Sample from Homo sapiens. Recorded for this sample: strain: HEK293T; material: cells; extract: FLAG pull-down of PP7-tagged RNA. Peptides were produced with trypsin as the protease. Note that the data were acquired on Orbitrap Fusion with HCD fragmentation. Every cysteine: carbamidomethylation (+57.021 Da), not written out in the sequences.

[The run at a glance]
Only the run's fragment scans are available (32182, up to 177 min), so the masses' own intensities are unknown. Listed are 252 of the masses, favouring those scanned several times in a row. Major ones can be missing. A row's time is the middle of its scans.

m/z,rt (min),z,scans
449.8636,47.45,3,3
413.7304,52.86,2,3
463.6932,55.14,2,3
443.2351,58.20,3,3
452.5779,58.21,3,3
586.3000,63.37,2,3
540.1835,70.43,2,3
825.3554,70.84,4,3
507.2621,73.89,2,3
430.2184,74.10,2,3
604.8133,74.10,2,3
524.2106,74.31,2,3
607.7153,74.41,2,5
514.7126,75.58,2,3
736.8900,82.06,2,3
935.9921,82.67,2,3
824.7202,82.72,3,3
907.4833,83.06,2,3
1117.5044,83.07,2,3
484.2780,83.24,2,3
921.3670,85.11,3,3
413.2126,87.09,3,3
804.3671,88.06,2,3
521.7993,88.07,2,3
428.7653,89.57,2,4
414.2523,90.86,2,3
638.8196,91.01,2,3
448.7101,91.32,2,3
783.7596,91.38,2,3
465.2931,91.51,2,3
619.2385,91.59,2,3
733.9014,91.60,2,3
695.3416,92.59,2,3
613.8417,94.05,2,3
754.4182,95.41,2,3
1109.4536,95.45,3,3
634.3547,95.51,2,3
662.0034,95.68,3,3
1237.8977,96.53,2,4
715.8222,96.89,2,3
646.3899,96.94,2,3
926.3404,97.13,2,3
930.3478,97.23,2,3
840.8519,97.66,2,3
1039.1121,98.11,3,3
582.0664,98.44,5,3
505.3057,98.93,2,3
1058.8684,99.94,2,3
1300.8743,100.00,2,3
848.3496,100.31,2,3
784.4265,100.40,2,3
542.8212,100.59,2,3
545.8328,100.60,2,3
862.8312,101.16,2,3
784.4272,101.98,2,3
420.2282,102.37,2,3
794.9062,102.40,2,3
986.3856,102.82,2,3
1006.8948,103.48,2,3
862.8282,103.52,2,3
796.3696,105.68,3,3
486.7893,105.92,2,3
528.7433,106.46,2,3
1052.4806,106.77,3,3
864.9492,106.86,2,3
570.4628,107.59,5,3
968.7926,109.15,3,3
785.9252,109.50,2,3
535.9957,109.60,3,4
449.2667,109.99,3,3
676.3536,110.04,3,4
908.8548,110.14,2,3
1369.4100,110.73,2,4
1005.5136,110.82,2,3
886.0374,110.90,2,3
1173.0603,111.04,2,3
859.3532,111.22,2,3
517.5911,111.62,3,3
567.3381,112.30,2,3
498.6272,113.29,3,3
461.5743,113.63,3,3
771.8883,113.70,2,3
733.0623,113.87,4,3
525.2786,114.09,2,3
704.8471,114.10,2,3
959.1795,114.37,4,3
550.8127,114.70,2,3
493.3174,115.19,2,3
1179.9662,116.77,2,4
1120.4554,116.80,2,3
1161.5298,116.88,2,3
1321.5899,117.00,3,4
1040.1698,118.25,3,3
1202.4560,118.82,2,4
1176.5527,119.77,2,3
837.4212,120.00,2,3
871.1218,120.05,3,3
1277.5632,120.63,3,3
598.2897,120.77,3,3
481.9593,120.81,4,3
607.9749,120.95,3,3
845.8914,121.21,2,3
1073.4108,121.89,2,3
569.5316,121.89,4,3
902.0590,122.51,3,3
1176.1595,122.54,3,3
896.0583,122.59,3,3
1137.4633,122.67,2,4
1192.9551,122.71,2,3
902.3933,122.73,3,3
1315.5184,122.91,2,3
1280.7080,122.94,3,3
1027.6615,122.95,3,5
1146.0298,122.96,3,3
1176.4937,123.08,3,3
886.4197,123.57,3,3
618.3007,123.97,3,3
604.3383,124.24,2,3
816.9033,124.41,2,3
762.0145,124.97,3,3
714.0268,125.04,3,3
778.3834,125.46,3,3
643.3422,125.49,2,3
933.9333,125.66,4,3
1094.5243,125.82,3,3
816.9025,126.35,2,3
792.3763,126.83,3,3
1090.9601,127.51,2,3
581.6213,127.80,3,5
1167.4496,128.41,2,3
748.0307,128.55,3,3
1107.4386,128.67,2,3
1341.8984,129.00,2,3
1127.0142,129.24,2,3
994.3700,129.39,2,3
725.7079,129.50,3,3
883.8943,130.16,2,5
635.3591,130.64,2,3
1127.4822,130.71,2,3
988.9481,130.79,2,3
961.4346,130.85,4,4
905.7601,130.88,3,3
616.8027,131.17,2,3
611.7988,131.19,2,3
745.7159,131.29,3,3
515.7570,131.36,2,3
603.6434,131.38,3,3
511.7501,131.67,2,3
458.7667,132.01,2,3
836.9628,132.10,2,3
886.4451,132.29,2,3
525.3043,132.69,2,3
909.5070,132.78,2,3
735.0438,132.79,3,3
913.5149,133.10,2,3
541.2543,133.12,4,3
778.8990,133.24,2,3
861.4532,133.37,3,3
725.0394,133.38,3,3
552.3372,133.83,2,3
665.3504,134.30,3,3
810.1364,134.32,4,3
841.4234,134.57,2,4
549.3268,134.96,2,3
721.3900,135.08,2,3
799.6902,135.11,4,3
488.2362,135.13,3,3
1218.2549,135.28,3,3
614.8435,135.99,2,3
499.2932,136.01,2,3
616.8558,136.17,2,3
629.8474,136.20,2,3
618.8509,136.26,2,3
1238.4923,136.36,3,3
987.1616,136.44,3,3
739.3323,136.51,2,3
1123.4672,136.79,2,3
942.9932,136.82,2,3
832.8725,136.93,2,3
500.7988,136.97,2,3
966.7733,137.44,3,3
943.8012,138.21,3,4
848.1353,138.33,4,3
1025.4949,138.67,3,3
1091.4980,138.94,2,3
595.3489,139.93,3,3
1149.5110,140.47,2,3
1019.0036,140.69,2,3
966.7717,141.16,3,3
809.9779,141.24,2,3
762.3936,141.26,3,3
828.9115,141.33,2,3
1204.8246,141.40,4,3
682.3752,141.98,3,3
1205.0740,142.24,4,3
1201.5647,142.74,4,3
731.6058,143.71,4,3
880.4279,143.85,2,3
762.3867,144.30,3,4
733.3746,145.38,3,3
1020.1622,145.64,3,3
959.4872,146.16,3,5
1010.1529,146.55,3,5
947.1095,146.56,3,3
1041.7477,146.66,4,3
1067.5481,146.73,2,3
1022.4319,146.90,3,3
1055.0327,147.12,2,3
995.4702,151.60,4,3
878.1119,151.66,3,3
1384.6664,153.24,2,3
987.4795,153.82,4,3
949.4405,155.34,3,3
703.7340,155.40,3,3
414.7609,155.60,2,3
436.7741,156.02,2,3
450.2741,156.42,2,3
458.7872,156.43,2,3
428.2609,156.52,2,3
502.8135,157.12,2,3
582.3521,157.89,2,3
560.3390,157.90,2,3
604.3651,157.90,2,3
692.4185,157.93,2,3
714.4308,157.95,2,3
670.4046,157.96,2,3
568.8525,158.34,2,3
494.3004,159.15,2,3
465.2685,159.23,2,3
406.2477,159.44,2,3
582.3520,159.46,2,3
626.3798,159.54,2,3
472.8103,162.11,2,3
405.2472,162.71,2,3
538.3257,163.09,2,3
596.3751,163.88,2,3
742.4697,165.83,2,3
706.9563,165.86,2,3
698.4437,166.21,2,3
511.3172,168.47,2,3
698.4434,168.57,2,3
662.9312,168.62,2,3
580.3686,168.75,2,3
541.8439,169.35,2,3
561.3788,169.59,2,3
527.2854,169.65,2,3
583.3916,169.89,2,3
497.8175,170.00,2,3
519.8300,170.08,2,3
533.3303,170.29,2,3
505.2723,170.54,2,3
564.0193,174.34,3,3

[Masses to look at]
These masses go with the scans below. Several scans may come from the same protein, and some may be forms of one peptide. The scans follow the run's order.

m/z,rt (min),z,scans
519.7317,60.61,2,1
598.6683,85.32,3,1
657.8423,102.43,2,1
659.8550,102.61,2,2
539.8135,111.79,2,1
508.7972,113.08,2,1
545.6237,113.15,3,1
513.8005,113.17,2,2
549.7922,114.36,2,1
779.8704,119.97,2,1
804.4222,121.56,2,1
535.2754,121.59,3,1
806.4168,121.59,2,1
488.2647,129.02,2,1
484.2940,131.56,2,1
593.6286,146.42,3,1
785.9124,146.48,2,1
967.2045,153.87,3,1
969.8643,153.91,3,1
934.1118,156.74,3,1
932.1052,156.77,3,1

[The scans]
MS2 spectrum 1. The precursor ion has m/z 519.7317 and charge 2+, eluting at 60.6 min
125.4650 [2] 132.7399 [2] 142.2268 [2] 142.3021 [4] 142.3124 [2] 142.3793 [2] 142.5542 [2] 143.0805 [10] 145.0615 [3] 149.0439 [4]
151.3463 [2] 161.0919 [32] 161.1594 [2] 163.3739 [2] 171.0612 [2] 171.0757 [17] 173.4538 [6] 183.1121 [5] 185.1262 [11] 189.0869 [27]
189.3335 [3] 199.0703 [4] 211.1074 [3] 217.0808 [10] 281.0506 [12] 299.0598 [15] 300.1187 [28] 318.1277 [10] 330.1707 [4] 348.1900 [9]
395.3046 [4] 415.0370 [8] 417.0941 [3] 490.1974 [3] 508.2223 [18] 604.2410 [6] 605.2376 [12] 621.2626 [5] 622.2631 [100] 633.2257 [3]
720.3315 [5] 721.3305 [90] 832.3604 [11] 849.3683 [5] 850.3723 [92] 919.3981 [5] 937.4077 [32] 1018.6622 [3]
Peptide candidates:
1) TSEVNCYR(+10), 99%
Source protein: CCHC-type zinc finger nucleic acid binding protein (CNBP, P62633)
Fragment annotation:
125.4650 [2][unassigned] 132.7399 [2][unassigned] 142.2268 [2][unassigned] 142.3021 [4][unassigned] 142.3124 [2][unassigned] 142.3793 [2][unassigned] 142.5542 [2][unassigned] 143.0805 [10][unassigned] 145.0615 [3][unassigned] 149.0439 [4][unassigned]
151.3463 [2][unassigned] 161.0919 [32][a2] 161.1594 [2][unassigned] 163.3739 [2][unassigned] 171.0612 [2][unassigned] 171.0757 [17][b2-H2O] 173.4538 [6][unassigned] 183.1121 [5][unassigned] 185.1262 [11][y1] 189.0869 [27][b2]
189.3335 [3][unassigned] 199.0703 [4][int. SE-H2O] 211.1074 [3][unassigned] 217.0808 [10][int. SE] 281.0506 [12][unassigned] 299.0598 [15][unassigned] 300.1187 [28][b3-H2O] 318.1277 [10][b3] 330.1707 [4][unassigned] 348.1900 [9][y2]
395.3046 [4][unassigned] 415.0370 [8][unassigned] 417.0941 [3][unassigned] 490.1974 [3][unassigned] 508.2223 [18][y3] 604.2410 [6][unassigned] 605.2376 [12][y4-NH3] 621.2626 [5][unassigned] 622.2631 [100][y4] 633.2257 [3][unassigned]
720.3315 [5][unassigned] 721.3305 [90][y5] 832.3604 [11][y6-H2O] 849.3683 [5][unassigned] 850.3723 [92][y6] 919.3981 [5][y7-H2O] 937.4077 [32][y7] 1018.6622 [3][unassigned]

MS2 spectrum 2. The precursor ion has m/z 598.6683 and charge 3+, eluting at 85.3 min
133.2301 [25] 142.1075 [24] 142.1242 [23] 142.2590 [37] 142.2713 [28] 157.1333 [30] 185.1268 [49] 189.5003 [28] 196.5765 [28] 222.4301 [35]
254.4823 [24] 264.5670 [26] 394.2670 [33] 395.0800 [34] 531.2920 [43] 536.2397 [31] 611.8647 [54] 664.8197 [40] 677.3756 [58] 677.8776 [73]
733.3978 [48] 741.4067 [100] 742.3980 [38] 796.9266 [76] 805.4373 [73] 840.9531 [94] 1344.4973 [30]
Peptide candidates:
1) LAQQMENR(+6)PSVQAALK(+4), 90%
Source protein: Chromatin target of PRMT1 protein (CHTOP, Q9Y3Y2)
Fragment annotation:
133.2301 [25][unassigned] 142.1075 [24][unassigned] 142.1242 [23][unassigned] 142.2590 [37][unassigned] 142.2713 [28][unassigned] 157.1333 [30][a2] 185.1268 [49][b2] 189.5003 [28][unassigned] 196.5765 [28][unassigned] 222.4301 [35][unassigned]
254.4823 [24][unassigned] 264.5670 [26][unassigned] 394.2670 [33][unassigned] 395.0800 [34][unassigned] 531.2920 [43][unassigned] 536.2397 [31][unassigned] 611.8647 [54][y11++] 664.8197 [40][unassigned] 677.3756 [58][y12++] 677.8776 [73][y12++ M+1]
733.3978 [48][unassigned] 741.4067 [100][y13++] 742.3980 [38][unassigned] 796.9266 [76][y14-NH3++] 805.4373 [73][y14++] 840.9531 [94][y15++] 1344.4973 [30][unassigned]

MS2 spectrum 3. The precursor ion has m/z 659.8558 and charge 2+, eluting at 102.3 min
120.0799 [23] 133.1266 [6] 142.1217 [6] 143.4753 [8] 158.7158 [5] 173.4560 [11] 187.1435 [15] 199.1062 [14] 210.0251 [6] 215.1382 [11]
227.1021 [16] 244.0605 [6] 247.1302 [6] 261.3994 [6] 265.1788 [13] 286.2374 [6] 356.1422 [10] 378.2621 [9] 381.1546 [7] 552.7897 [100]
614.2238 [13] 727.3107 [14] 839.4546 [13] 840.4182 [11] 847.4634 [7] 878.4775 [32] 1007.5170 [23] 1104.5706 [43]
Peptide candidates:
1) LTPEEEEILNK(+4), 99%
Source protein: Small ribosomal subunit protein eS8 (RPS8, P62241)
Fragment annotation:
120.0799 [23][unassigned] 133.1266 [6][y1-H2O] 142.1217 [6][unassigned] 143.4753 [8][unassigned] 158.7158 [5][unassigned] 173.4560 [11][unassigned] 187.1435 [15][a2] 199.1062 [14][int. TP] 210.0251 [6][unassigned] 215.1382 [11][b2]
227.1021 [16][int. PE] 244.0605 [6][unassigned] 247.1302 [6][unassigned] 261.3994 [6][unassigned] 265.1788 [13][y2] 286.2374 [6][unassigned] 356.1422 [10][int. PEE] 378.2621 [9][y3] 381.1546 [7][unassigned] 552.7897 [100][y9++]
614.2238 [13][unassigned] 727.3107 [14][int. PEEEEI] 839.4546 [13][unassigned] 840.4182 [11][unassigned] 847.4634 [7][unassigned] 878.4775 [32][y7] 1007.5170 [23][y8] 1104.5706 [43][y9]

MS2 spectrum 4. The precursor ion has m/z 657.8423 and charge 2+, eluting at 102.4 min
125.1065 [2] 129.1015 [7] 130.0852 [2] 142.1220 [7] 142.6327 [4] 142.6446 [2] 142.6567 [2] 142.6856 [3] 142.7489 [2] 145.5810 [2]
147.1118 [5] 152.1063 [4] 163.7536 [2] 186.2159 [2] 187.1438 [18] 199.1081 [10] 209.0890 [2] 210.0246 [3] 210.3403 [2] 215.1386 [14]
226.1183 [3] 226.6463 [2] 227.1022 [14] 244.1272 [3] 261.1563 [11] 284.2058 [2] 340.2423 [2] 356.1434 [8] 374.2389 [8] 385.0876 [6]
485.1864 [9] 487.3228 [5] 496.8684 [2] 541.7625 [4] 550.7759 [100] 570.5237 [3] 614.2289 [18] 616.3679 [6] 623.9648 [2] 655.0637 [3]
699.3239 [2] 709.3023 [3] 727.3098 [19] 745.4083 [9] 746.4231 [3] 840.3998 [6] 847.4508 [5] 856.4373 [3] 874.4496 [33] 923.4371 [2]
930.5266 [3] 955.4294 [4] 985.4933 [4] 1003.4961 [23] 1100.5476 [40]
Compared with scan 3, the neutral mass is about 4.03 Da lighter. The peaks in common include scan 3's b2. Moved by the same mass: that scan's y2 to 261.1563, y3 to 374.2389, y7 to 874.4496, y8 to 1003.4961, y9 to 1100.5476.
Peptide candidates:
1) LTPEEEEILNK, 99%
Source protein: Small ribosomal subunit protein eS8 (RPS8, P62241)
Fragment annotation:
125.1065 [2][unassigned] 129.1015 [7][y1-H2O] 130.0852 [2][y1-NH3] 142.1220 [7][unassigned] 142.6327 [4][unassigned] 142.6446 [2][unassigned] 142.6567 [2][unassigned] 142.6856 [3][unassigned] 142.7489 [2][unassigned] 145.5810 [2][unassigned]
147.1118 [5][y1] 152.1063 [4][unassigned] 163.7536 [2][unassigned] 186.2159 [2][unassigned] 187.1438 [18][a2] 199.1081 [10][int. TP] 209.0890 [2][unassigned] 210.0246 [3][unassigned] 210.3403 [2][unassigned] 215.1386 [14][b2]
226.1183 [3][unassigned] 226.6463 [2][unassigned] 227.1022 [14][int. PE] 244.1272 [3][y2-NH3] 261.1563 [11][y2] 284.2058 [2][unassigned] 340.2423 [2][unassigned] 356.1434 [8][int. PEE] 374.2389 [8][y3] 385.0876 [6][unassigned]
485.1864 [9][int. PEEE] 487.3228 [5][y4] 496.8684 [2][unassigned] 541.7625 [4][unassigned] 550.7759 [100][y9++] 570.5237 [3][unassigned] 614.2289 [18][int. PEEEE] 616.3679 [6][y5] 623.9648 [2][unassigned] 655.0637 [3][unassigned]
699.3239 [2][b6] 709.3023 [3][unassigned] 727.3098 [19][int. PEEEEI] 745.4083 [9][y6] 746.4231 [3][unassigned] 840.3998 [6][unassigned] 847.4508 [5][unassigned] 856.4373 [3][y7-H2O] 874.4496 [33][y7] 923.4371 [2][b8-H2O]
930.5266 [3][unassigned] 955.4294 [4][unassigned] 985.4933 [4][unassigned] 1003.4961 [23][y8] 1100.5476 [40][y9]

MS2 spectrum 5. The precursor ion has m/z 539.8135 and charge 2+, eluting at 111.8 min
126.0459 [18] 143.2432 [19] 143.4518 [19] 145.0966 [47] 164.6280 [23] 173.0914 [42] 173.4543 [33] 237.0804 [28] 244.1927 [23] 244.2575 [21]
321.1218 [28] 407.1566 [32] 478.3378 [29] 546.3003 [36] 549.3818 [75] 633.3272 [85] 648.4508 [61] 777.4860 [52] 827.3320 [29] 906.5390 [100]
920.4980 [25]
Peptide candidates:
1) TAEEVAALIR(+6), 99%
Source protein: Pre-mRNA-processing-splicing factor 8 (PRPF8, Q6P2Q9)
Fragment annotation:
126.0459 [18][unassigned] 143.2432 [19][unassigned] 143.4518 [19][unassigned] 145.0966 [47][a2] 164.6280 [23][unassigned] 173.0914 [42][b2] 173.4543 [33][unassigned] 237.0804 [28][unassigned] 244.1927 [23][unassigned] 244.2575 [21][unassigned]
321.1218 [28][unassigned] 407.1566 [32][unassigned] 478.3378 [29][y4] 546.3003 [36][unassigned] 549.3818 [75][y5] 633.3272 [85][unassigned] 648.4508 [61][y6] 777.4860 [52][y7] 827.3320 [29][unassigned] 906.5390 [100][y8]
920.4980 [25][unassigned]

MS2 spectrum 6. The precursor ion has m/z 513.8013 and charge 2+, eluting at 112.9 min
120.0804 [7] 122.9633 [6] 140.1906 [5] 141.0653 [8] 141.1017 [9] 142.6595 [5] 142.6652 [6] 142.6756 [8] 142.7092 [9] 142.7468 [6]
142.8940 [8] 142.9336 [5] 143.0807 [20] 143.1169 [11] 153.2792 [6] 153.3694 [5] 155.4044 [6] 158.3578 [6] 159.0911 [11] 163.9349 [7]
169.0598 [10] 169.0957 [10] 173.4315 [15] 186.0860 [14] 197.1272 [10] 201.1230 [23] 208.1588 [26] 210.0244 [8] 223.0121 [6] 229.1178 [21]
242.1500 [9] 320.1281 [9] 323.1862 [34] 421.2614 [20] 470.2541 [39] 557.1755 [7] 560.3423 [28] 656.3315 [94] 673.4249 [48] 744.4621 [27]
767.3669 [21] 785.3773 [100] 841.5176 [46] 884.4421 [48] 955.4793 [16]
Peptide candidates:
1) ANPALYVLR(+10), 99%
Source protein: Pre-mRNA-processing-splicing factor 8 (PRPF8, Q6P2Q9)
Fragment annotation:
120.0804 [7][unassigned] 122.9633 [6][unassigned] 140.1906 [5][unassigned] 141.0653 [8][unassigned] 141.1017 [9][unassigned] 142.6595 [5][unassigned] 142.6652 [6][unassigned] 142.6756 [8][unassigned] 142.7092 [9][unassigned] 142.7468 [6][unassigned]
142.8940 [8][unassigned] 142.9336 [5][unassigned] 143.0807 [20][unassigned] 143.1169 [11][unassigned] 153.2792 [6][unassigned] 153.3694 [5][unassigned] 155.4044 [6][unassigned] 158.3578 [6][unassigned] 159.0911 [11][unassigned] 163.9349 [7][unassigned]
169.0598 [10][b2-NH3] 169.0957 [10][unassigned] 173.4315 [15][unassigned] 186.0860 [14][b2] 197.1272 [10][unassigned] 201.1230 [23][unassigned] 208.1588 [26][unassigned] 210.0244 [8][unassigned] 223.0121 [6][unassigned] 229.1178 [21][unassigned]
242.1500 [9][unassigned] 320.1281 [9][unassigned] 323.1862 [34][unassigned] 421.2614 [20][y7++] 470.2541 [39][unassigned] 557.1755 [7][unassigned] 560.3423 [28][y4] 656.3315 [94][unassigned] 673.4249 [48][y5] 744.4621 [27][y6]
767.3669 [21][unassigned] 785.3773 [100][unassigned] 841.5176 [46][y7] 884.4421 [48][unassigned] 955.4793 [16][unassigned]

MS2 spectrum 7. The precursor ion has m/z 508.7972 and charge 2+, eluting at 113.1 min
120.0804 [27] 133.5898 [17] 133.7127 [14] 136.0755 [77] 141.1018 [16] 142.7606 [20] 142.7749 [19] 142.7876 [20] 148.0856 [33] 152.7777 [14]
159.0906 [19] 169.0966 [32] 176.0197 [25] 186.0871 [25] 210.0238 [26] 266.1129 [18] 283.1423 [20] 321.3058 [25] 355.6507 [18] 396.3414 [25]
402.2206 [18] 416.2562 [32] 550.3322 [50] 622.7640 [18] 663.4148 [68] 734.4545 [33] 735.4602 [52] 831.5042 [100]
Compared with scan 6, this peptide measures about 10.01 Da lighter. Recurring here: scan 6's b2. Shifted by that mass, divided by the ion's charge: that scan's y4 to 550.3322, y5 to 663.4148, y6 to 734.4545, y7 to 831.5042, y7++ to 416.2562.
Peptide candidates:
1) ANPALYVLR, 99%
Source protein: Pre-mRNA-processing-splicing factor 8 (PRPF8, Q6P2Q9)
Fragment annotation:
120.0804 [27][unassigned] 133.5898 [17][unassigned] 133.7127 [14][unassigned] 136.0755 [77][Y immonium] 141.1018 [16][int. PA-CO] 142.7606 [20][unassigned] 142.7749 [19][unassigned] 142.7876 [20][unassigned] 148.0856 [33][unassigned] 152.7777 [14][unassigned]
159.0906 [19][unassigned] 169.0966 [32][int. PA] 176.0197 [25][unassigned] 186.0871 [25][b2] 210.0238 [26][unassigned] 266.1129 [18][b3-NH3] 283.1423 [20][b3] 321.3058 [25][unassigned] 355.6507 [18][unassigned] 396.3414 [25][unassigned]
402.2206 [18][unassigned] 416.2562 [32][y7++] 550.3322 [50][y4] 622.7640 [18][unassigned] 663.4148 [68][y5] 734.4545 [33][y6] 735.4602 [52][unassigned] 831.5042 [100][y7]

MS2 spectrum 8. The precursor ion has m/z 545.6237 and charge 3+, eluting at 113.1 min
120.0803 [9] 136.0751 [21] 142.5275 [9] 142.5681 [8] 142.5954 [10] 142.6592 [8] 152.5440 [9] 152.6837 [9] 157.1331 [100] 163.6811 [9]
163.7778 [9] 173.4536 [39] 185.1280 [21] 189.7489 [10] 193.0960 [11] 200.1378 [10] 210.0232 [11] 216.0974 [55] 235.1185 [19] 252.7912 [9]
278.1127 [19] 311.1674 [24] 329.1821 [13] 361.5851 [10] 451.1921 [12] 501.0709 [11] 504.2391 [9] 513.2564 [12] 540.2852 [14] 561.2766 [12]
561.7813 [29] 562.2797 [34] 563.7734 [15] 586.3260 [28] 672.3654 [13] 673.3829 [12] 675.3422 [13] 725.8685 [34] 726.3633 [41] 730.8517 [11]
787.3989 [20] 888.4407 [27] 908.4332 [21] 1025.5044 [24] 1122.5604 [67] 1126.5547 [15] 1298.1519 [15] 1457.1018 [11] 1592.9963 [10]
Peptide candidates:
1) ALTNLPHTDFTLCK(+4), 90%
Source protein: Eukaryotic translation initiation factor 3 subunit K (EIF3K, Q9UBQ5)
Fragment annotation:
120.0803 [9][F immonium] 136.0751 [21][unassigned] 142.5275 [9][unassigned] 142.5681 [8][unassigned] 142.5954 [10][unassigned] 142.6592 [8][unassigned] 152.5440 [9][unassigned] 152.6837 [9][unassigned] 157.1331 [100][a2] 163.6811 [9][unassigned]
163.7778 [9][unassigned] 173.4536 [39][unassigned] 185.1280 [21][b2] 189.7489 [10][unassigned] 193.0960 [11][unassigned] 200.1378 [10][unassigned] 210.0232 [11][unassigned] 216.0974 [55][int. TN] 235.1185 [19][int. PH] 252.7912 [9][unassigned]
278.1127 [19][unassigned] 311.1674 [24][y2] 329.1821 [13][int. LTN] 361.5851 [10][unassigned] 451.1921 [12][int. PHTD] 501.0709 [11][unassigned] 504.2391 [9][unassigned] 513.2564 [12][y8++] 540.2852 [14][unassigned] 561.2766 [12][unassigned]
561.7813 [29][y9++] 562.2797 [34][y9++ M+1] 563.7734 [15][unassigned] 586.3260 [28][unassigned] 672.3654 [13][y5] 673.3829 [12][unassigned] 675.3422 [13][y11++] 725.8685 [34][y12++] 726.3633 [41][y12++ M+1] 730.8517 [11][unassigned]
787.3989 [20][y6] 888.4407 [27][y7] 908.4332 [21][unassigned] 1025.5044 [24][y8] 1122.5604 [67][y9] 1126.5547 [15][unassigned] 1298.1519 [15][unassigned] 1457.1018 [11][unassigned] 1592.9963 [10][unassigned]

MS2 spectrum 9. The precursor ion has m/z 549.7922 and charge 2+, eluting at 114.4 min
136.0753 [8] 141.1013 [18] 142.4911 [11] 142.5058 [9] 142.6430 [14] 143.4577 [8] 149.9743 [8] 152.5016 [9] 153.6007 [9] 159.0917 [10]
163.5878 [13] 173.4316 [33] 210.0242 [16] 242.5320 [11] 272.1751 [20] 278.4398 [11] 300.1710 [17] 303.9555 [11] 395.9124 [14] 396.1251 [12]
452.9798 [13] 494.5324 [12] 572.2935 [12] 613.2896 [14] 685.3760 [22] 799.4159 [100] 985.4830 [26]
Peptide candidates:
1) LWNLNNYR(+6), 99%
Source protein: Pre-mRNA-processing-splicing factor 8 (PRPF8, Q6P2Q9)
Fragment annotation:
136.0753 [8][Y immonium] 141.1013 [18][unassigned] 142.4911 [11][unassigned] 142.5058 [9][unassigned] 142.6430 [14][unassigned] 143.4577 [8][unassigned] 149.9743 [8][unassigned] 152.5016 [9][unassigned] 153.6007 [9][unassigned] 159.0917 [10][W immonium]
163.5878 [13][unassigned] 173.4316 [33][unassigned] 210.0242 [16][unassigned] 242.5320 [11][unassigned] 272.1751 [20][a2] 278.4398 [11][unassigned] 300.1710 [17][b2] 303.9555 [11][unassigned] 395.9124 [14][unassigned] 396.1251 [12][unassigned]
452.9798 [13][unassigned] 494.5324 [12][unassigned] 572.2935 [12][y4] 613.2896 [14][unassigned] 685.3760 [22][y5] 799.4159 [100][y6] 985.4830 [26][y7]

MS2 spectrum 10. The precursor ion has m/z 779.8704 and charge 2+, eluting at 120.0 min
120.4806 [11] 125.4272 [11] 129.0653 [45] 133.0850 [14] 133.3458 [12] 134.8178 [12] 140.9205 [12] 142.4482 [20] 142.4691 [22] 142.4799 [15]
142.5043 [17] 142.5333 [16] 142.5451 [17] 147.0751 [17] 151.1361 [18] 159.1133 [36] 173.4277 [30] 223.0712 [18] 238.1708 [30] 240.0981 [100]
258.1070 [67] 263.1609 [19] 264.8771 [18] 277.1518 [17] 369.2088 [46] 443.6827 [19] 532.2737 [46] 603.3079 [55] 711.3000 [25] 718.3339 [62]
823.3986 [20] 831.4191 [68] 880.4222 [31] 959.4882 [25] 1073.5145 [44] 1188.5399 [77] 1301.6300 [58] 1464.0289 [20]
Peptide candidates:
1) EQLDNQLDAYMSK(+4), 99%
Source protein: Chromatin target of PRMT1 protein (CHTOP, Q9Y3Y2)
Fragment annotation:
120.4806 [11][unassigned] 125.4272 [11][unassigned] 129.0653 [45][unassigned] 133.0850 [14][unassigned] 133.3458 [12][unassigned] 134.8178 [12][unassigned] 140.9205 [12][unassigned] 142.4482 [20][unassigned] 142.4691 [22][unassigned] 142.4799 [15][unassigned]
142.5043 [17][unassigned] 142.5333 [16][unassigned] 142.5451 [17][unassigned] 147.0751 [17][unassigned] 151.1361 [18][y1] 159.1133 [36][unassigned] 173.4277 [30][unassigned] 223.0712 [18][unassigned] 238.1708 [30][y2] 240.0981 [100][b2-H2O]
258.1070 [67][b2] 263.1609 [19][unassigned] 264.8771 [18][unassigned] 277.1518 [17][unassigned] 369.2088 [46][y3] 443.6827 [19][unassigned] 532.2737 [46][y4] 603.3079 [55][y5] 711.3000 [25][b6-NH3] 718.3339 [62][y6]
823.3986 [20][b7-H2O] 831.4191 [68][y7] 880.4222 [31][unassigned] 959.4882 [25][y8] 1073.5145 [44][y9] 1188.5399 [77][y10] 1301.6300 [58][y11] 1464.0289 [20][unassigned]

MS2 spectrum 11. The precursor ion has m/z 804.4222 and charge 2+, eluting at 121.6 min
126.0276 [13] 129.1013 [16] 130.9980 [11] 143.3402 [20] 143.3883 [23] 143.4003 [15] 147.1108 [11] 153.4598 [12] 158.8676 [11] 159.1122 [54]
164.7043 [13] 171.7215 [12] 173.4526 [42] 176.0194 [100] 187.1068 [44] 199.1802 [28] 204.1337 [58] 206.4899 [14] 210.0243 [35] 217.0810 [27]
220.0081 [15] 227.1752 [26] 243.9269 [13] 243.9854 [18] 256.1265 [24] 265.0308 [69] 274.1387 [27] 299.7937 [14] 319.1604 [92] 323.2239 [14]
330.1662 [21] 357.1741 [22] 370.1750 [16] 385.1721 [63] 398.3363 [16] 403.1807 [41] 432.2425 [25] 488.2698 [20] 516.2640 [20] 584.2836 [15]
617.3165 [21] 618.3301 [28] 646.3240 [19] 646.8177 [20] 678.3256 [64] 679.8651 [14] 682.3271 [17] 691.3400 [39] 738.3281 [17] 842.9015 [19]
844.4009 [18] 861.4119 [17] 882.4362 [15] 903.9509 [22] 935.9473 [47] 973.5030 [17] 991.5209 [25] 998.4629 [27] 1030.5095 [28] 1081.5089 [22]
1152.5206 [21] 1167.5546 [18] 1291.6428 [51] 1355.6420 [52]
Peptide candidates:
1) LIVDHNIADYMTAK(+4), 35%
2) none of these, 65%
Source protein: Pre-mRNA-processing-splicing factor 8 (PRPF8, Q6P2Q9), if the peptide is right
Fragment annotation:
126.0276 [13][unassigned] 129.1013 [16][unassigned] 130.9980 [11][unassigned] 143.3402 [20][unassigned] 143.3883 [23][unassigned] 143.4003 [15][unassigned] 147.1108 [11][unassigned] 153.4598 [12][unassigned] 158.8676 [11][unassigned] 159.1122 [54][unassigned]
164.7043 [13][unassigned] 171.7215 [12][unassigned] 173.4526 [42][unassigned] 176.0194 [100][unassigned] 187.1068 [44][unassigned] 199.1802 [28][a2] 204.1337 [58][unassigned] 206.4899 [14][unassigned] 210.0243 [35][unassigned] 217.0810 [27][unassigned]
220.0081 [15][unassigned] 227.1752 [26][b2] 243.9269 [13][unassigned] 243.9854 [18][unassigned] 256.1265 [24][unassigned] 265.0308 [69][unassigned] 274.1387 [27][unassigned] 299.7937 [14][unassigned] 319.1604 [92][unassigned] 323.2239 [14][y3]
330.1662 [21][unassigned] 357.1741 [22][unassigned] 370.1750 [16][unassigned] 385.1721 [63][unassigned] 398.3363 [16][unassigned] 403.1807 [41][unassigned] 432.2425 [25][unassigned] 488.2698 [20][unassigned] 516.2640 [20][unassigned] 584.2836 [15][y10++]
617.3165 [21][y5] 618.3301 [28][unassigned] 646.3240 [19][unassigned] 646.8177 [20][unassigned] 678.3256 [64][unassigned] 679.8651 [14][unassigned] 682.3271 [17][y12-H2O++] 691.3400 [39][y12++] 738.3281 [17][unassigned] 842.9015 [19][unassigned]
844.4009 [18][unassigned] 861.4119 [17][unassigned] 882.4362 [15][unassigned] 903.9509 [22][unassigned] 935.9473 [47][unassigned] 973.5030 [17][b9-H2O] 991.5209 [25][b9] 998.4629 [27][unassigned] 1030.5095 [28][y9] 1081.5089 [22][unassigned]
1152.5206 [21][unassigned] 1167.5546 [18][y10] 1291.6428 [51][unassigned] 1355.6420 [52][unassigned]

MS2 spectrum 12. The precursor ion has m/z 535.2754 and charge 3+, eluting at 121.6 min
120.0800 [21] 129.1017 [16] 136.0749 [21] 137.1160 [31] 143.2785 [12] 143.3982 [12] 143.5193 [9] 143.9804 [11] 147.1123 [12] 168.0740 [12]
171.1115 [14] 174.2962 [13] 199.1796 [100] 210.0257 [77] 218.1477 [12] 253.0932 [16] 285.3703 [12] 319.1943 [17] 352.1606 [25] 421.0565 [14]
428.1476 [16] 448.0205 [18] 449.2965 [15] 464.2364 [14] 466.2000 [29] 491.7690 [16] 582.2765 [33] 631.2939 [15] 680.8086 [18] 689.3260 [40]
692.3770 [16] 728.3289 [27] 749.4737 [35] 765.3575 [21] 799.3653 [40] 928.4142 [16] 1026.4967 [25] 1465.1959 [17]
Peptide candidates:
1) LIVDHNIADYMTAK, 99%
Source protein: Pre-mRNA-processing-splicing factor 8 (PRPF8, Q6P2Q9)
Fragment annotation:
120.0800 [21][unassigned] 129.1017 [16][y1-H2O] 136.0749 [21][Y immonium] 137.1160 [31][unassigned] 143.2785 [12][unassigned] 143.3982 [12][unassigned] 143.5193 [9][unassigned] 143.9804 [11][unassigned] 147.1123 [12][y1] 168.0740 [12][unassigned]
171.1115 [14][unassigned] 174.2962 [13][unassigned] 199.1796 [100][a2] 210.0257 [77][unassigned] 218.1477 [12][y2] 253.0932 [16][int. DH] 285.3703 [12][unassigned] 319.1943 [17][y3] 352.1606 [25][int. VDH] 421.0565 [14][unassigned]
428.1476 [16][unassigned] 448.0205 [18][unassigned] 449.2965 [15][unassigned] 464.2364 [14][unassigned] 466.2000 [29][int. VDHN] 491.7690 [16][unassigned] 582.2765 [33][y10++] 631.2939 [15][unassigned] 680.8086 [18][y12-NH3++] 689.3260 [40][y12++]
692.3770 [16][b6] 728.3289 [27][y6] 749.4737 [35][unassigned] 765.3575 [21][unassigned] 799.3653 [40][y7] 928.4142 [16][unassigned] 1026.4967 [25][y9] 1465.1959 [17][unassigned]

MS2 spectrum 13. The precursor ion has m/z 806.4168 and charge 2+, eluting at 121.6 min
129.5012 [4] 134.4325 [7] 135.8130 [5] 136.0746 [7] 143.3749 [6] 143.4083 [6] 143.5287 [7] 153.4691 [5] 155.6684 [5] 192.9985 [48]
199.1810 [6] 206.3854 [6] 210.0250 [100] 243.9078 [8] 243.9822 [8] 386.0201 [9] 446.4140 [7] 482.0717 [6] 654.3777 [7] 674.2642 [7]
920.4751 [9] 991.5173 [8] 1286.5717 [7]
Peptide candidates:
1) LIVDHNIADYMTAK(+8), 60%
2) none of these, 40%
Source protein: Pre-mRNA-processing-splicing factor 8 (PRPF8, Q6P2Q9), if the peptide is right
Fragment annotation:
129.5012 [4][unassigned] 134.4325 [7][unassigned] 135.8130 [5][unassigned] 136.0746 [7][Y immonium] 143.3749 [6][unassigned] 143.4083 [6][unassigned] 143.5287 [7][unassigned] 153.4691 [5][unassigned] 155.6684 [5][unassigned] 192.9985 [48][unassigned]
199.1810 [6][a2] 206.3854 [6][unassigned] 210.0250 [100][unassigned] 243.9078 [8][unassigned] 243.9822 [8][unassigned] 386.0201 [9][unassigned] 446.4140 [7][unassigned] 482.0717 [6][unassigned] 654.3777 [7][unassigned] 674.2642 [7][unassigned]
920.4751 [9][y8] 991.5173 [8][b9] 1286.5717 [7][y11]

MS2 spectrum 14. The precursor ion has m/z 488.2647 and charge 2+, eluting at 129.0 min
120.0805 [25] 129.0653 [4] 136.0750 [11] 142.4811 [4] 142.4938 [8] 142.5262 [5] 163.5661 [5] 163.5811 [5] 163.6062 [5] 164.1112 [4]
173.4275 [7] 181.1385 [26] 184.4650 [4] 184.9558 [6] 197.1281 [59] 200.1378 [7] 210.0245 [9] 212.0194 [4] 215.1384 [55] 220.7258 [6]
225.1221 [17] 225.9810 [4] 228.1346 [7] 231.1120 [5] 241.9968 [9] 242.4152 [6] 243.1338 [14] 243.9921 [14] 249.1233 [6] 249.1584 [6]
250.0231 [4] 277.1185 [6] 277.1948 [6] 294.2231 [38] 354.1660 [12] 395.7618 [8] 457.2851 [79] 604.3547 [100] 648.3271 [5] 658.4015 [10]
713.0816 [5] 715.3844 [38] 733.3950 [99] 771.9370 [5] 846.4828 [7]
Peptide candidates:
1) ELEFYLR(+6), 99%
Source protein: Small ribosomal subunit protein eS8 (RPS8, P62241)
Fragment annotation:
120.0805 [25][F immonium] 129.0653 [4][unassigned] 136.0750 [11][Y immonium] 142.4811 [4][unassigned] 142.4938 [8][unassigned] 142.5262 [5][unassigned] 163.5661 [5][unassigned] 163.5811 [5][unassigned] 163.6062 [5][unassigned] 164.1112 [4][y1-NH3]
173.4275 [7][unassigned] 181.1385 [26][y1] 184.4650 [4][unassigned] 184.9558 [6][unassigned] 197.1281 [59][unassigned] 200.1378 [7][unassigned] 210.0245 [9][unassigned] 212.0194 [4][unassigned] 215.1384 [55][a2] 220.7258 [6][unassigned]
225.1221 [17][b2-H2O] 225.9810 [4][unassigned] 228.1346 [7][unassigned] 231.1120 [5][unassigned] 241.9968 [9][unassigned] 242.4152 [6][unassigned] 243.1338 [14][b2] 243.9921 [14][unassigned] 249.1233 [6][int. EF-CO] 249.1584 [6][unassigned]
250.0231 [4][unassigned] 277.1185 [6][int. EF] 277.1948 [6][y2-NH3] 294.2231 [38][y2] 354.1660 [12][b3-H2O] 395.7618 [8][unassigned] 457.2851 [79][y3] 604.3547 [100][y4] 648.3271 [5][unassigned] 658.4015 [10][unassigned]
713.0816 [5][unassigned] 715.3844 [38][y5-H2O] 733.3950 [99][y5] 771.9370 [5][unassigned] 846.4828 [7][y6]

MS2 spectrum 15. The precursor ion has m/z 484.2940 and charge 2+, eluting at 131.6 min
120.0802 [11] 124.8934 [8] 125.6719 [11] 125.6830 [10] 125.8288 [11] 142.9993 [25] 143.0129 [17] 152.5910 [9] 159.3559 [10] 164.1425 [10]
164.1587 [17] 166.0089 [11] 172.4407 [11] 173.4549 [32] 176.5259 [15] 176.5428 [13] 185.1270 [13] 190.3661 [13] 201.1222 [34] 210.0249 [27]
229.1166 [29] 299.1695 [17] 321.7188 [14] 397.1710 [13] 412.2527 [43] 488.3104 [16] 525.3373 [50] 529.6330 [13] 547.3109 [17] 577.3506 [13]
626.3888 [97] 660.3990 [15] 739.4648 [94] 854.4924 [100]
Peptide candidates:
1) IDLTLLNR(+10), 99%
Source protein: Pre-mRNA-processing-splicing factor 8 (PRPF8, Q6P2Q9)
Fragment annotation:
120.0802 [11][unassigned] 124.8934 [8][unassigned] 125.6719 [11][unassigned] 125.6830 [10][unassigned] 125.8288 [11][unassigned] 142.9993 [25][unassigned] 143.0129 [17][unassigned] 152.5910 [9][unassigned] 159.3559 [10][unassigned] 164.1425 [10][unassigned]
164.1587 [17][unassigned] 166.0089 [11][unassigned] 172.4407 [11][unassigned] 173.4549 [32][unassigned] 176.5259 [15][unassigned] 176.5428 [13][unassigned] 185.1270 [13][y1] 190.3661 [13][unassigned] 201.1222 [34][a2] 210.0249 [27][unassigned]
229.1166 [29][b2] 299.1695 [17][y2] 321.7188 [14][unassigned] 397.1710 [13][unassigned] 412.2527 [43][y3] 488.3104 [16][unassigned] 525.3373 [50][y4] 529.6330 [13][unassigned] 547.3109 [17][unassigned] 577.3506 [13][unassigned]
626.3888 [97][y5] 660.3990 [15][unassigned] 739.4648 [94][y6] 854.4924 [100][y7]

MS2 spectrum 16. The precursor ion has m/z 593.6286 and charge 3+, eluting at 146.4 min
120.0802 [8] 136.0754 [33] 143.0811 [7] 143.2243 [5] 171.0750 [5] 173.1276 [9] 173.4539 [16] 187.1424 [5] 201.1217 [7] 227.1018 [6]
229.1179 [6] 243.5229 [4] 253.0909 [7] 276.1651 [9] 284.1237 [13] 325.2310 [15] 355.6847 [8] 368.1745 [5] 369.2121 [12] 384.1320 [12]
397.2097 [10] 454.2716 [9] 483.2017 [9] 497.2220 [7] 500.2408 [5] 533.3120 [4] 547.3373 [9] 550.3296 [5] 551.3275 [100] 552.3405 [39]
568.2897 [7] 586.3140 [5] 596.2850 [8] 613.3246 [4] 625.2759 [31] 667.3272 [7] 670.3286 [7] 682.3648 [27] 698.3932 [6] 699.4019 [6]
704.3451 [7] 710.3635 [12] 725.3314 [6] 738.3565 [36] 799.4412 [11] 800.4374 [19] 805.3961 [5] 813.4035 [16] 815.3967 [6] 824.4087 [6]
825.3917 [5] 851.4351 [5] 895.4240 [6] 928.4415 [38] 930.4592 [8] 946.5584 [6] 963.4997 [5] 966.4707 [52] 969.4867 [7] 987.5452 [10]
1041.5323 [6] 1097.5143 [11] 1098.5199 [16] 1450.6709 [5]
Peptide candidates:
1) AAVMHDILDMMPEGIK(+8), 99%
Source protein: Pre-mRNA-processing-splicing factor 8 (PRPF8, Q6P2Q9)
Fragment annotation:
120.0802 [8][unassigned] 136.0754 [33][unassigned] 143.0811 [7][b2] 143.2243 [5][unassigned] 171.0750 [5][unassigned] 173.1276 [9][unassigned] 173.4539 [16][unassigned] 187.1424 [5][unassigned] 201.1217 [7][int. DI-CO] 227.1018 [6][int. PE]
229.1179 [6][int. DI] 243.5229 [4][unassigned] 253.0909 [7][int. HD] 276.1651 [9][y5++] 284.1237 [13][int. PEG] 325.2310 [15][y3] 355.6847 [8][unassigned] 368.1745 [5][int. VMH] 369.2121 [12][unassigned] 384.1320 [12][int. MHD]
397.2097 [10][int. PEGI] 454.2716 [9][y4] 483.2017 [9][int. VMHD] 497.2220 [7][unassigned] 500.2408 [5][unassigned] 533.3120 [4][y5-H2O] 547.3373 [9][unassigned] 550.3296 [5][unassigned] 551.3275 [100][y5] 552.3405 [39][unassigned]
568.2897 [7][unassigned] 586.3140 [5][unassigned] 596.2850 [8][unassigned] 613.3246 [4][unassigned] 625.2759 [31][b6] 667.3272 [7][unassigned] 670.3286 [7][unassigned] 682.3648 [27][y6] 698.3932 [6][unassigned] 699.4019 [6][unassigned]
704.3451 [7][unassigned] 710.3635 [12][a7] 725.3314 [6][unassigned] 738.3565 [36][b7] 799.4412 [11][unassigned] 800.4374 [19][unassigned] 805.3961 [5][unassigned] 813.4035 [16][y7] 815.3967 [6][unassigned] 824.4087 [6][unassigned]
825.3917 [5][unassigned] 851.4351 [5][b8] 895.4240 [6][unassigned] 928.4415 [38][y8] 930.4592 [8][unassigned] 946.5584 [6][unassigned] 963.4997 [5][unassigned] 966.4707 [52][b9] 969.4867 [7][unassigned] 987.5452 [10][unassigned]
1041.5323 [6][y9] 1097.5143 [11][b10] 1098.5199 [16][unassigned] 1450.6709 [5][unassigned]

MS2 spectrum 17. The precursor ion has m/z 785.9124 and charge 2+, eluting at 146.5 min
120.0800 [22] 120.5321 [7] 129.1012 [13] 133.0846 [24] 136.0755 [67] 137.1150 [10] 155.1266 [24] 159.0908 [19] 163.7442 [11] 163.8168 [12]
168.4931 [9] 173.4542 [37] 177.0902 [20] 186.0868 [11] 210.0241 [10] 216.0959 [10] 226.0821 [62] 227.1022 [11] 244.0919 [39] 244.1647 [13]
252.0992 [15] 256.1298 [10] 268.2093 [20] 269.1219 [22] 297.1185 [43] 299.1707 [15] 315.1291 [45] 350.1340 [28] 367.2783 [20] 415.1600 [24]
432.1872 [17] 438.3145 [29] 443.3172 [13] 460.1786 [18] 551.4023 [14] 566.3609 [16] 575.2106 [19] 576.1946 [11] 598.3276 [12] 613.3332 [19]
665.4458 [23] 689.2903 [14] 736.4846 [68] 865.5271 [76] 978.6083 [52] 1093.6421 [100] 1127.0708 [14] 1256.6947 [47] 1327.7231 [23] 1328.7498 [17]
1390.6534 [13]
Peptide candidates:
1) ENAYDLEANLAVLK(+8), 99%
Source protein: Eukaryotic translation initiation factor 3 subunit K (EIF3K, Q9UBQ5)
Fragment annotation:
120.0800 [22][unassigned] 120.5321 [7][unassigned] 129.1012 [13][unassigned] 133.0846 [24][unassigned] 136.0755 [67][Y immonium] 137.1150 [10][y1-H2O] 155.1266 [24][y1] 159.0908 [19][unassigned] 163.7442 [11][unassigned] 163.8168 [12][unassigned]
168.4931 [9][unassigned] 173.4542 [37][unassigned] 177.0902 [20][unassigned] 186.0868 [11][int. NA] 210.0241 [10][unassigned] 216.0959 [10][a2] 226.0821 [62][b2-H2O] 227.1022 [11][unassigned] 244.0919 [39][b2] 244.1647 [13][unassigned]
252.0992 [15][unassigned] 256.1298 [10][unassigned] 268.2093 [20][y2] 269.1219 [22][unassigned] 297.1185 [43][b3-H2O] 299.1707 [15][int. ANL] 315.1291 [45][b3] 350.1340 [28][int. AYD] 367.2783 [20][y3] 415.1600 [24][unassigned]
432.1872 [17][unassigned] 438.3145 [29][y4] 443.3172 [13][unassigned] 460.1786 [18][b4-H2O] 551.4023 [14][y5] 566.3609 [16][unassigned] 575.2106 [19][b5-H2O] 576.1946 [11][b5-NH3] 598.3276 [12][unassigned] 613.3332 [19][unassigned]
665.4458 [23][y6] 689.2903 [14][b6-NH3] 736.4846 [68][y7] 865.5271 [76][y8] 978.6083 [52][y9] 1093.6421 [100][y10] 1127.0708 [14][unassigned] 1256.6947 [47][y11] 1327.7231 [23][y12] 1328.7498 [17][unassigned]
1390.6534 [13][unassigned]

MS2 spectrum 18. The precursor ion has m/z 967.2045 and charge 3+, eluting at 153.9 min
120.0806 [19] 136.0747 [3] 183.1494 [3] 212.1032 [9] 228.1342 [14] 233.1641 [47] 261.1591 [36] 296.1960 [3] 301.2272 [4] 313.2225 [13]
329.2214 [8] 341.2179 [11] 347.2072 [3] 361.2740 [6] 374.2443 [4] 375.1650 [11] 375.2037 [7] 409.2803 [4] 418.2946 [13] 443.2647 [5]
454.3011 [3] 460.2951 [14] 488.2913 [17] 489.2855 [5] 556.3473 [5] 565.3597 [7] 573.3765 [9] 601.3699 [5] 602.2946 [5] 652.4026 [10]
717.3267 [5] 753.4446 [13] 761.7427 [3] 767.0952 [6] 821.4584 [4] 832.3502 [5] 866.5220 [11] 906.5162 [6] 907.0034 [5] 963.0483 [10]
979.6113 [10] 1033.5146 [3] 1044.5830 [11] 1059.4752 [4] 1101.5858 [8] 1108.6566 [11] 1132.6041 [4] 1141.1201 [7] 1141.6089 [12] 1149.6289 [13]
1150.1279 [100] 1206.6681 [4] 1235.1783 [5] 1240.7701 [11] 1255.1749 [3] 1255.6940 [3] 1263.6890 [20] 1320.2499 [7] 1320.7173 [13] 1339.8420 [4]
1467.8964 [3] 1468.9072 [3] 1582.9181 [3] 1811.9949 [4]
Peptide candidates:
1) LFIGGLPNYLNDDQVK(+4)ELLTSFGPLK(+4), 99%
Source protein: Splicing factor U2AF 65 kDa subunit (U2AF2, P26368)
Fragment annotation:
120.0806 [19][F immonium] 136.0747 [3][Y immonium] 183.1494 [3][unassigned] 212.1032 [9][int. PN] 228.1342 [14][int. LN] 233.1641 [47][a2] 261.1591 [36][b2] 296.1960 [3][unassigned] 301.2272 [4][unassigned] 313.2225 [13][unassigned]
329.2214 [8][unassigned] 341.2179 [11][int. IGGL] 347.2072 [3][unassigned] 361.2740 [6][y3] 374.2443 [4][b3] 375.1650 [11][int. PNY] 375.2037 [7][int. FIGG] 409.2803 [4][unassigned] 418.2946 [13][y4] 443.2647 [5][unassigned]
454.3011 [3][unassigned] 460.2951 [14][a5] 488.2913 [17][b5] 489.2855 [5][unassigned] 556.3473 [5][unassigned] 565.3597 [7][y5] 573.3765 [9][a6] 601.3699 [5][b6] 602.2946 [5][int. PNYLN] 652.4026 [10][y6]
717.3267 [5][unassigned] 753.4446 [13][y7] 761.7427 [3][unassigned] 767.0952 [6][unassigned] 821.4584 [4][unassigned] 832.3502 [5][unassigned] 866.5220 [11][y8] 906.5162 [6][y16++] 907.0034 [5][unassigned] 963.0483 [10][y17++]
979.6113 [10][y9] 1033.5146 [3][unassigned] 1044.5830 [11][y18++] 1059.4752 [4][unassigned] 1101.5858 [8][y19++] 1108.6566 [11][y10] 1132.6041 [4][unassigned] 1141.1201 [7][y20-H2O++] 1141.6089 [12][y20-NH3++] 1149.6289 [13][unassigned]
1150.1279 [100][y20++] 1206.6681 [4][y21++] 1235.1783 [5][y22++] 1240.7701 [11][y11] 1255.1749 [3][y23-NH3++] 1255.6940 [3][unassigned] 1263.6890 [20][y23++] 1320.2499 [7][y24++] 1320.7173 [13][unassigned] 1339.8420 [4][y12]
1467.8964 [3][y13] 1468.9072 [3][y13 M+1] 1582.9181 [3][y14] 1811.9949 [4][y16]

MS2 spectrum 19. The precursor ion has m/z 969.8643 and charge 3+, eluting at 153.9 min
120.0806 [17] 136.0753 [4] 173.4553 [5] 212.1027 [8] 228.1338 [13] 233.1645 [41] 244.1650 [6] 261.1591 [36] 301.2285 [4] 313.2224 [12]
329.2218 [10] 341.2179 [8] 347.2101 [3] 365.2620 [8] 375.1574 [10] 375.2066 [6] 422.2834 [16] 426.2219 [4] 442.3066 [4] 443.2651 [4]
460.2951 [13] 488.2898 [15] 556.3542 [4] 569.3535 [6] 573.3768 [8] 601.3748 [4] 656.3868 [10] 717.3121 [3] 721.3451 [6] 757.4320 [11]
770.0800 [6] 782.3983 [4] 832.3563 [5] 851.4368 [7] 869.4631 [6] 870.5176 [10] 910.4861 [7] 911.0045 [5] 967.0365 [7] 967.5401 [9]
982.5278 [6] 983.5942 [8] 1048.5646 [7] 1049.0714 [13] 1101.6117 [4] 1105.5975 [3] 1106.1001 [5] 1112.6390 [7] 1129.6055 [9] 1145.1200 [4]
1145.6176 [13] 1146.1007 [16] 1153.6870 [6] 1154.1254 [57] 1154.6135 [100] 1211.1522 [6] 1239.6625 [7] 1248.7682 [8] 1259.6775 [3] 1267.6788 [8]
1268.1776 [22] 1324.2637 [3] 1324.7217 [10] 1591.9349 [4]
Compared with scan 18, this peptide measures about 7.98 Da heavier. Shared peaks include scan 18's b2, b5 and b6. Moved by the same mass, divided by the ion's charge: that scan's y11 to 1248.7682, y16++ to 910.4861, y17++ to 967.0365, y18++ to 1048.5646, y19++ to 1105.5975.
Peptide candidates:
1) LFIGGLPNYLNDDQVK(+8)ELLTSFGPLK(+8), 99%
Source protein: Splicing factor U2AF 65 kDa subunit (U2AF2, P26368)
Fragment annotation:
120.0806 [17][F immonium] 136.0753 [4][Y immonium] 173.4553 [5][unassigned] 212.1027 [8][int. PN] 228.1338 [13][int. LN] 233.1645 [41][a2] 244.1650 [6][unassigned] 261.1591 [36][b2] 301.2285 [4][unassigned] 313.2224 [12][unassigned]
329.2218 [10][unassigned] 341.2179 [8][int. IGGL] 347.2101 [3][unassigned] 365.2620 [8][y3] 375.1574 [10][unassigned] 375.2066 [6][unassigned] 422.2834 [16][y4] 426.2219 [4][unassigned] 442.3066 [4][unassigned] 443.2651 [4][unassigned]
460.2951 [13][a5] 488.2898 [15][b5] 556.3542 [4][unassigned] 569.3535 [6][y5] 573.3768 [8][a6] 601.3748 [4][b6] 656.3868 [10][y6] 717.3121 [3][unassigned] 721.3451 [6][unassigned] 757.4320 [11][y7]
770.0800 [6][unassigned] 782.3983 [4][unassigned] 832.3563 [5][unassigned] 851.4368 [7][unassigned] 869.4631 [6][unassigned] 870.5176 [10][y8] 910.4861 [7][y16++] 911.0045 [5][unassigned] 967.0365 [7][y17++] 967.5401 [9][y17++ M+1]
982.5278 [6][unassigned] 983.5942 [8][y9] 1048.5646 [7][y18++] 1049.0714 [13][y18++ M+1] 1101.6117 [4][unassigned] 1105.5975 [3][y19++] 1106.1001 [5][y19++ M+1] 1112.6390 [7][y10] 1129.6055 [9][unassigned] 1145.1200 [4][y20-H2O++]
1145.6176 [13][y20-NH3++] 1146.1007 [16][unassigned] 1153.6870 [6][unassigned] 1154.1254 [57][y20++] 1154.6135 [100][unassigned] 1211.1522 [6][unassigned] 1239.6625 [7][unassigned] 1248.7682 [8][y11] 1259.6775 [3][unassigned] 1267.6788 [8][y23++]
1268.1776 [22][y23++ M+1] 1324.2637 [3][unassigned] 1324.7217 [10][unassigned] 1591.9349 [4][unassigned]

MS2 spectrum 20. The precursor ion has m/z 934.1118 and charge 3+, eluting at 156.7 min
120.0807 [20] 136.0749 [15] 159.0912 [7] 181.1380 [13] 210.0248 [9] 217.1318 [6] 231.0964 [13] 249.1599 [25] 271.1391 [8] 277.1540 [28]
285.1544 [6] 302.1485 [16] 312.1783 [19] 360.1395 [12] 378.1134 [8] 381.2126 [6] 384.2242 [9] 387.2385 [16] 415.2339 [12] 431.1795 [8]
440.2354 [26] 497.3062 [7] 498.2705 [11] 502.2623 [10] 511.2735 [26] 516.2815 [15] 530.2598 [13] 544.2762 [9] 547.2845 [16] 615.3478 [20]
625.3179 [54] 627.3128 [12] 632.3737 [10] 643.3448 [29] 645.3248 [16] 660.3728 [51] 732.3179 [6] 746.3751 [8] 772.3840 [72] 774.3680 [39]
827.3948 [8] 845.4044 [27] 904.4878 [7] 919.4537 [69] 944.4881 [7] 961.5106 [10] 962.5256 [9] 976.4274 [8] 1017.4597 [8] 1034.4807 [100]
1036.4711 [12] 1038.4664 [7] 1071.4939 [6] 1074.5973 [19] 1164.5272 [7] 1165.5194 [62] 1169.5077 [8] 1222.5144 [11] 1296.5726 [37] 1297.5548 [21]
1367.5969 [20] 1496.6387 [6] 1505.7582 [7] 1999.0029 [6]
Peptide candidates:
1) LYVGNIPFGITEEAMMDFFNAQMR(+6), 99%
Source protein: Splicing factor U2AF 65 kDa subunit (U2AF2, P26368)
Fragment annotation:
120.0807 [20][F immonium] 136.0749 [15][Y immonium] 159.0912 [7][unassigned] 181.1380 [13][y1] 210.0248 [9][unassigned] 217.1318 [6][unassigned] 231.0964 [13][int. TE] 249.1599 [25][a2] 271.1391 [8][int. VGN] 277.1540 [28][b2]
285.1544 [6][int. GNI] 302.1485 [16][int. PFG] 312.1783 [19][y2] 360.1395 [12][int. TEE] 378.1134 [8][int. MMD] 381.2126 [6][unassigned] 384.2242 [9][int. VGNI] 387.2385 [16][unassigned] 415.2339 [12][b4-H2O] 431.1795 [8][int. TEEA]
440.2354 [26][y3] 497.3062 [7][unassigned] 498.2705 [11][unassigned] 502.2623 [10][unassigned] 511.2735 [26][y4] 516.2815 [15][int. PFGIT] 530.2598 [13][b5-NH3] 544.2762 [9][unassigned] 547.2845 [16][b5] 615.3478 [20][unassigned]
625.3179 [54][y5] 627.3128 [12][unassigned] 632.3737 [10][a6] 643.3448 [29][b6-NH3] 645.3248 [16][int. PFGITE] 660.3728 [51][b6] 732.3179 [6][unassigned] 746.3751 [8][unassigned] 772.3840 [72][y6] 774.3680 [39][unassigned]
827.3948 [8][unassigned] 845.4044 [27][unassigned] 904.4878 [7][b8] 919.4537 [69][y7] 944.4881 [7][b9-NH3] 961.5106 [10][b9] 962.5256 [9][unassigned] 976.4274 [8][unassigned] 1017.4597 [8][y8-NH3] 1034.4807 [100][y8]
1036.4711 [12][unassigned] 1038.4664 [7][unassigned] 1071.4939 [6][unassigned] 1074.5973 [19][b10] 1164.5272 [7][unassigned] 1165.5194 [62][y9] 1169.5077 [8][unassigned] 1222.5144 [11][unassigned] 1296.5726 [37][unassigned] 1297.5548 [21][unassigned]
1367.5969 [20][y11] 1496.6387 [6][y12] 1505.7582 [7][unassigned] 1999.0029 [6][unassigned]

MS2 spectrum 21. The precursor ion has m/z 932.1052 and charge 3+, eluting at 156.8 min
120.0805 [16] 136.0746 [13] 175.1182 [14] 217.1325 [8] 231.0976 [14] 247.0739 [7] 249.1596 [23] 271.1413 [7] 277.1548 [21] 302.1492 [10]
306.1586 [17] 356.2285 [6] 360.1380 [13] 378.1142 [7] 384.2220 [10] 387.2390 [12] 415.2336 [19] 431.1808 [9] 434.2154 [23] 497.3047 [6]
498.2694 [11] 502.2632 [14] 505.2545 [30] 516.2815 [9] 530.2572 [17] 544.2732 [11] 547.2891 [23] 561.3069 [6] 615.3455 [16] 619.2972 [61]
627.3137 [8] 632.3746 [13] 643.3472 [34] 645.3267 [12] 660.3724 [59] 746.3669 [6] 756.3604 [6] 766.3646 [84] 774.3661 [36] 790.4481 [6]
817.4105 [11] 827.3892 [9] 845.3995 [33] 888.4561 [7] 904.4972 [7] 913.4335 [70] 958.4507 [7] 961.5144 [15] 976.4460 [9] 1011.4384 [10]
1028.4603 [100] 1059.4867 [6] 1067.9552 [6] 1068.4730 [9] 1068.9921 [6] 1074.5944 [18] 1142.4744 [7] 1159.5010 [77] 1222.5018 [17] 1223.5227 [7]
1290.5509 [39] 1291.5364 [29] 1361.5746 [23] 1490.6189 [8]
Relative to scan 20, the neutral mass is about 6.02 Da lighter. The peaks in common include that scan's b2, b5, b6, b8, b9 and b10. Shifted by that mass: that scan's y1 to 175.1182, y2 to 306.1586, y3 to 434.2154, y4 to 505.2545, y5 to 619.2972.
Peptide candidates:
1) LYVGNIPFGITEEAMMDFFNAQMR, 99%
Source protein: Splicing factor U2AF 65 kDa subunit (U2AF2, P26368)
Fragment annotation:
120.0805 [16][F immonium] 136.0746 [13][Y immonium] 175.1182 [14][y1] 217.1325 [8][unassigned] 231.0976 [14][int. TE] 247.0739 [7][int. MD] 249.1596 [23][a2] 271.1413 [7][int. VGN] 277.1548 [21][b2] 302.1492 [10][int. PFG]
306.1586 [17][y2] 356.2285 [6][unassigned] 360.1380 [13][int. TEE] 378.1142 [7][int. MMD] 384.2220 [10][int. VGNI] 387.2390 [12][unassigned] 415.2336 [19][b4-H2O] 431.1808 [9][unassigned] 434.2154 [23][y3] 497.3047 [6][unassigned]
498.2694 [11][unassigned] 502.2632 [14][unassigned] 505.2545 [30][y4] 516.2815 [9][int. PFGIT] 530.2572 [17][b5-NH3] 544.2732 [11][unassigned] 547.2891 [23][b5] 561.3069 [6][unassigned] 615.3455 [16][unassigned] 619.2972 [61][y5]
627.3137 [8][unassigned] 632.3746 [13][a6] 643.3472 [34][b6-NH3] 645.3267 [12][int. PFGITE] 660.3724 [59][b6] 746.3669 [6][unassigned] 756.3604 [6][unassigned] 766.3646 [84][y6] 774.3661 [36][unassigned] 790.4481 [6][unassigned]
817.4105 [11][unassigned] 827.3892 [9][unassigned] 845.3995 [33][unassigned] 888.4561 [7][unassigned] 904.4972 [7][b8] 913.4335 [70][y7] 958.4507 [7][unassigned] 961.5144 [15][b9] 976.4460 [9][unassigned] 1011.4384 [10][y8-NH3]
1028.4603 [100][y8] 1059.4867 [6][unassigned] 1067.9552 [6][unassigned] 1068.4730 [9][unassigned] 1068.9921 [6][unassigned] 1074.5944 [18][b10] 1142.4744 [7][y9-NH3] 1159.5010 [77][y9] 1222.5018 [17][unassigned] 1223.5227 [7][unassigned]
1290.5509 [39][y10] 1291.5364 [29][unassigned] 1361.5746 [23][y11] 1490.6189 [8][y12]

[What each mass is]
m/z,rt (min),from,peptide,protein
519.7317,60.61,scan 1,TSEVNCYR(+10),CNBP
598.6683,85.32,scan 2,LAQQMENR(+6)PSVQAALK(+4),CHTOP
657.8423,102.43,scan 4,LTPEEEEILNK,RPS8
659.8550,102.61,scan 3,LTPEEEEILNK(+4),RPS8
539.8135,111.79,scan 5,TAEEVAALIR(+6),PRPF8
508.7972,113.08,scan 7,ANPALYVLR,PRPF8
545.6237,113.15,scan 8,ALTNLPHTDFTLCK(+4),EIF3K
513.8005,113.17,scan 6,ANPALYVLR(+10),PRPF8
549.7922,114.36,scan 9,LWNLNNYR(+6),PRPF8
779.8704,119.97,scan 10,EQLDNQLDAYMSK(+4),CHTOP
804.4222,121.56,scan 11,LIVDHNIADYMTAK(+4) (only a guess),"PRPF8, if the peptide is right"
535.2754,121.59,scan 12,LIVDHNIADYMTAK,PRPF8
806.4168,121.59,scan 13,LIVDHNIADYMTAK(+8) (uncertain),"PRPF8, if the peptide is right"
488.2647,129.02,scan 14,ELEFYLR(+6),RPS8
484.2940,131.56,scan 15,IDLTLLNR(+10),PRPF8
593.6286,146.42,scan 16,AAVMHDILDMMPEGIK(+8),PRPF8
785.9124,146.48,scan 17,ENAYDLEANLAVLK(+8),EIF3K
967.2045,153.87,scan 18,LFIGGLPNYLNDDQVK(+4)ELLTSFGPLK(+4),U2AF2
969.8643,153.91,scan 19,LFIGGLPNYLNDDQVK(+8)ELLTSFGPLK(+8),U2AF2
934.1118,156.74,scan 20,LYVGNIPFGITEEAMMDFFNAQMR(+6),U2AF2
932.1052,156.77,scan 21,LYVGNIPFGITEEAMMDFFNAQMR,U2AF2

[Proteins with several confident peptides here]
- Scans 2 and 10: 2 peptides of Chromatin target of PRMT1 protein (CHTOP, Q9Y3Y2). These scans cover residues 55-70 and 214-226 of its 248 residues.
- Scans 3, 4 and 14: 2 peptides of Small ribosomal subunit protein eS8 (RPS8, P62241). These scans cover residues 129-139 and 194-200 of its 208 residues.
- Scans 5, 6, 7, 9, 12, 15 and 16: 6 peptides of Pre-mRNA-processing-splicing factor 8 (PRPF8, Q6P2Q9). These scans cover residues 687-702, 988-995, 999-1012, 1464-1471, 1736-1744 and 1841-1850 of its 2335 residues. Scans 11 and 13 may belong here too.
- Scans 8 and 17: 2 peptides of Eukaryotic translation initiation factor 3 subunit K (EIF3K, Q9UBQ5). These scans cover residues 39-52 and 73-86 of its 218 residues.
- Scans 18, 19, 20 and 21: 2 peptides of Splicing factor U2AF 65 kDa subunit (U2AF2, P26368). These scans cover residues 151-174 and 261-286 of its 475 residues.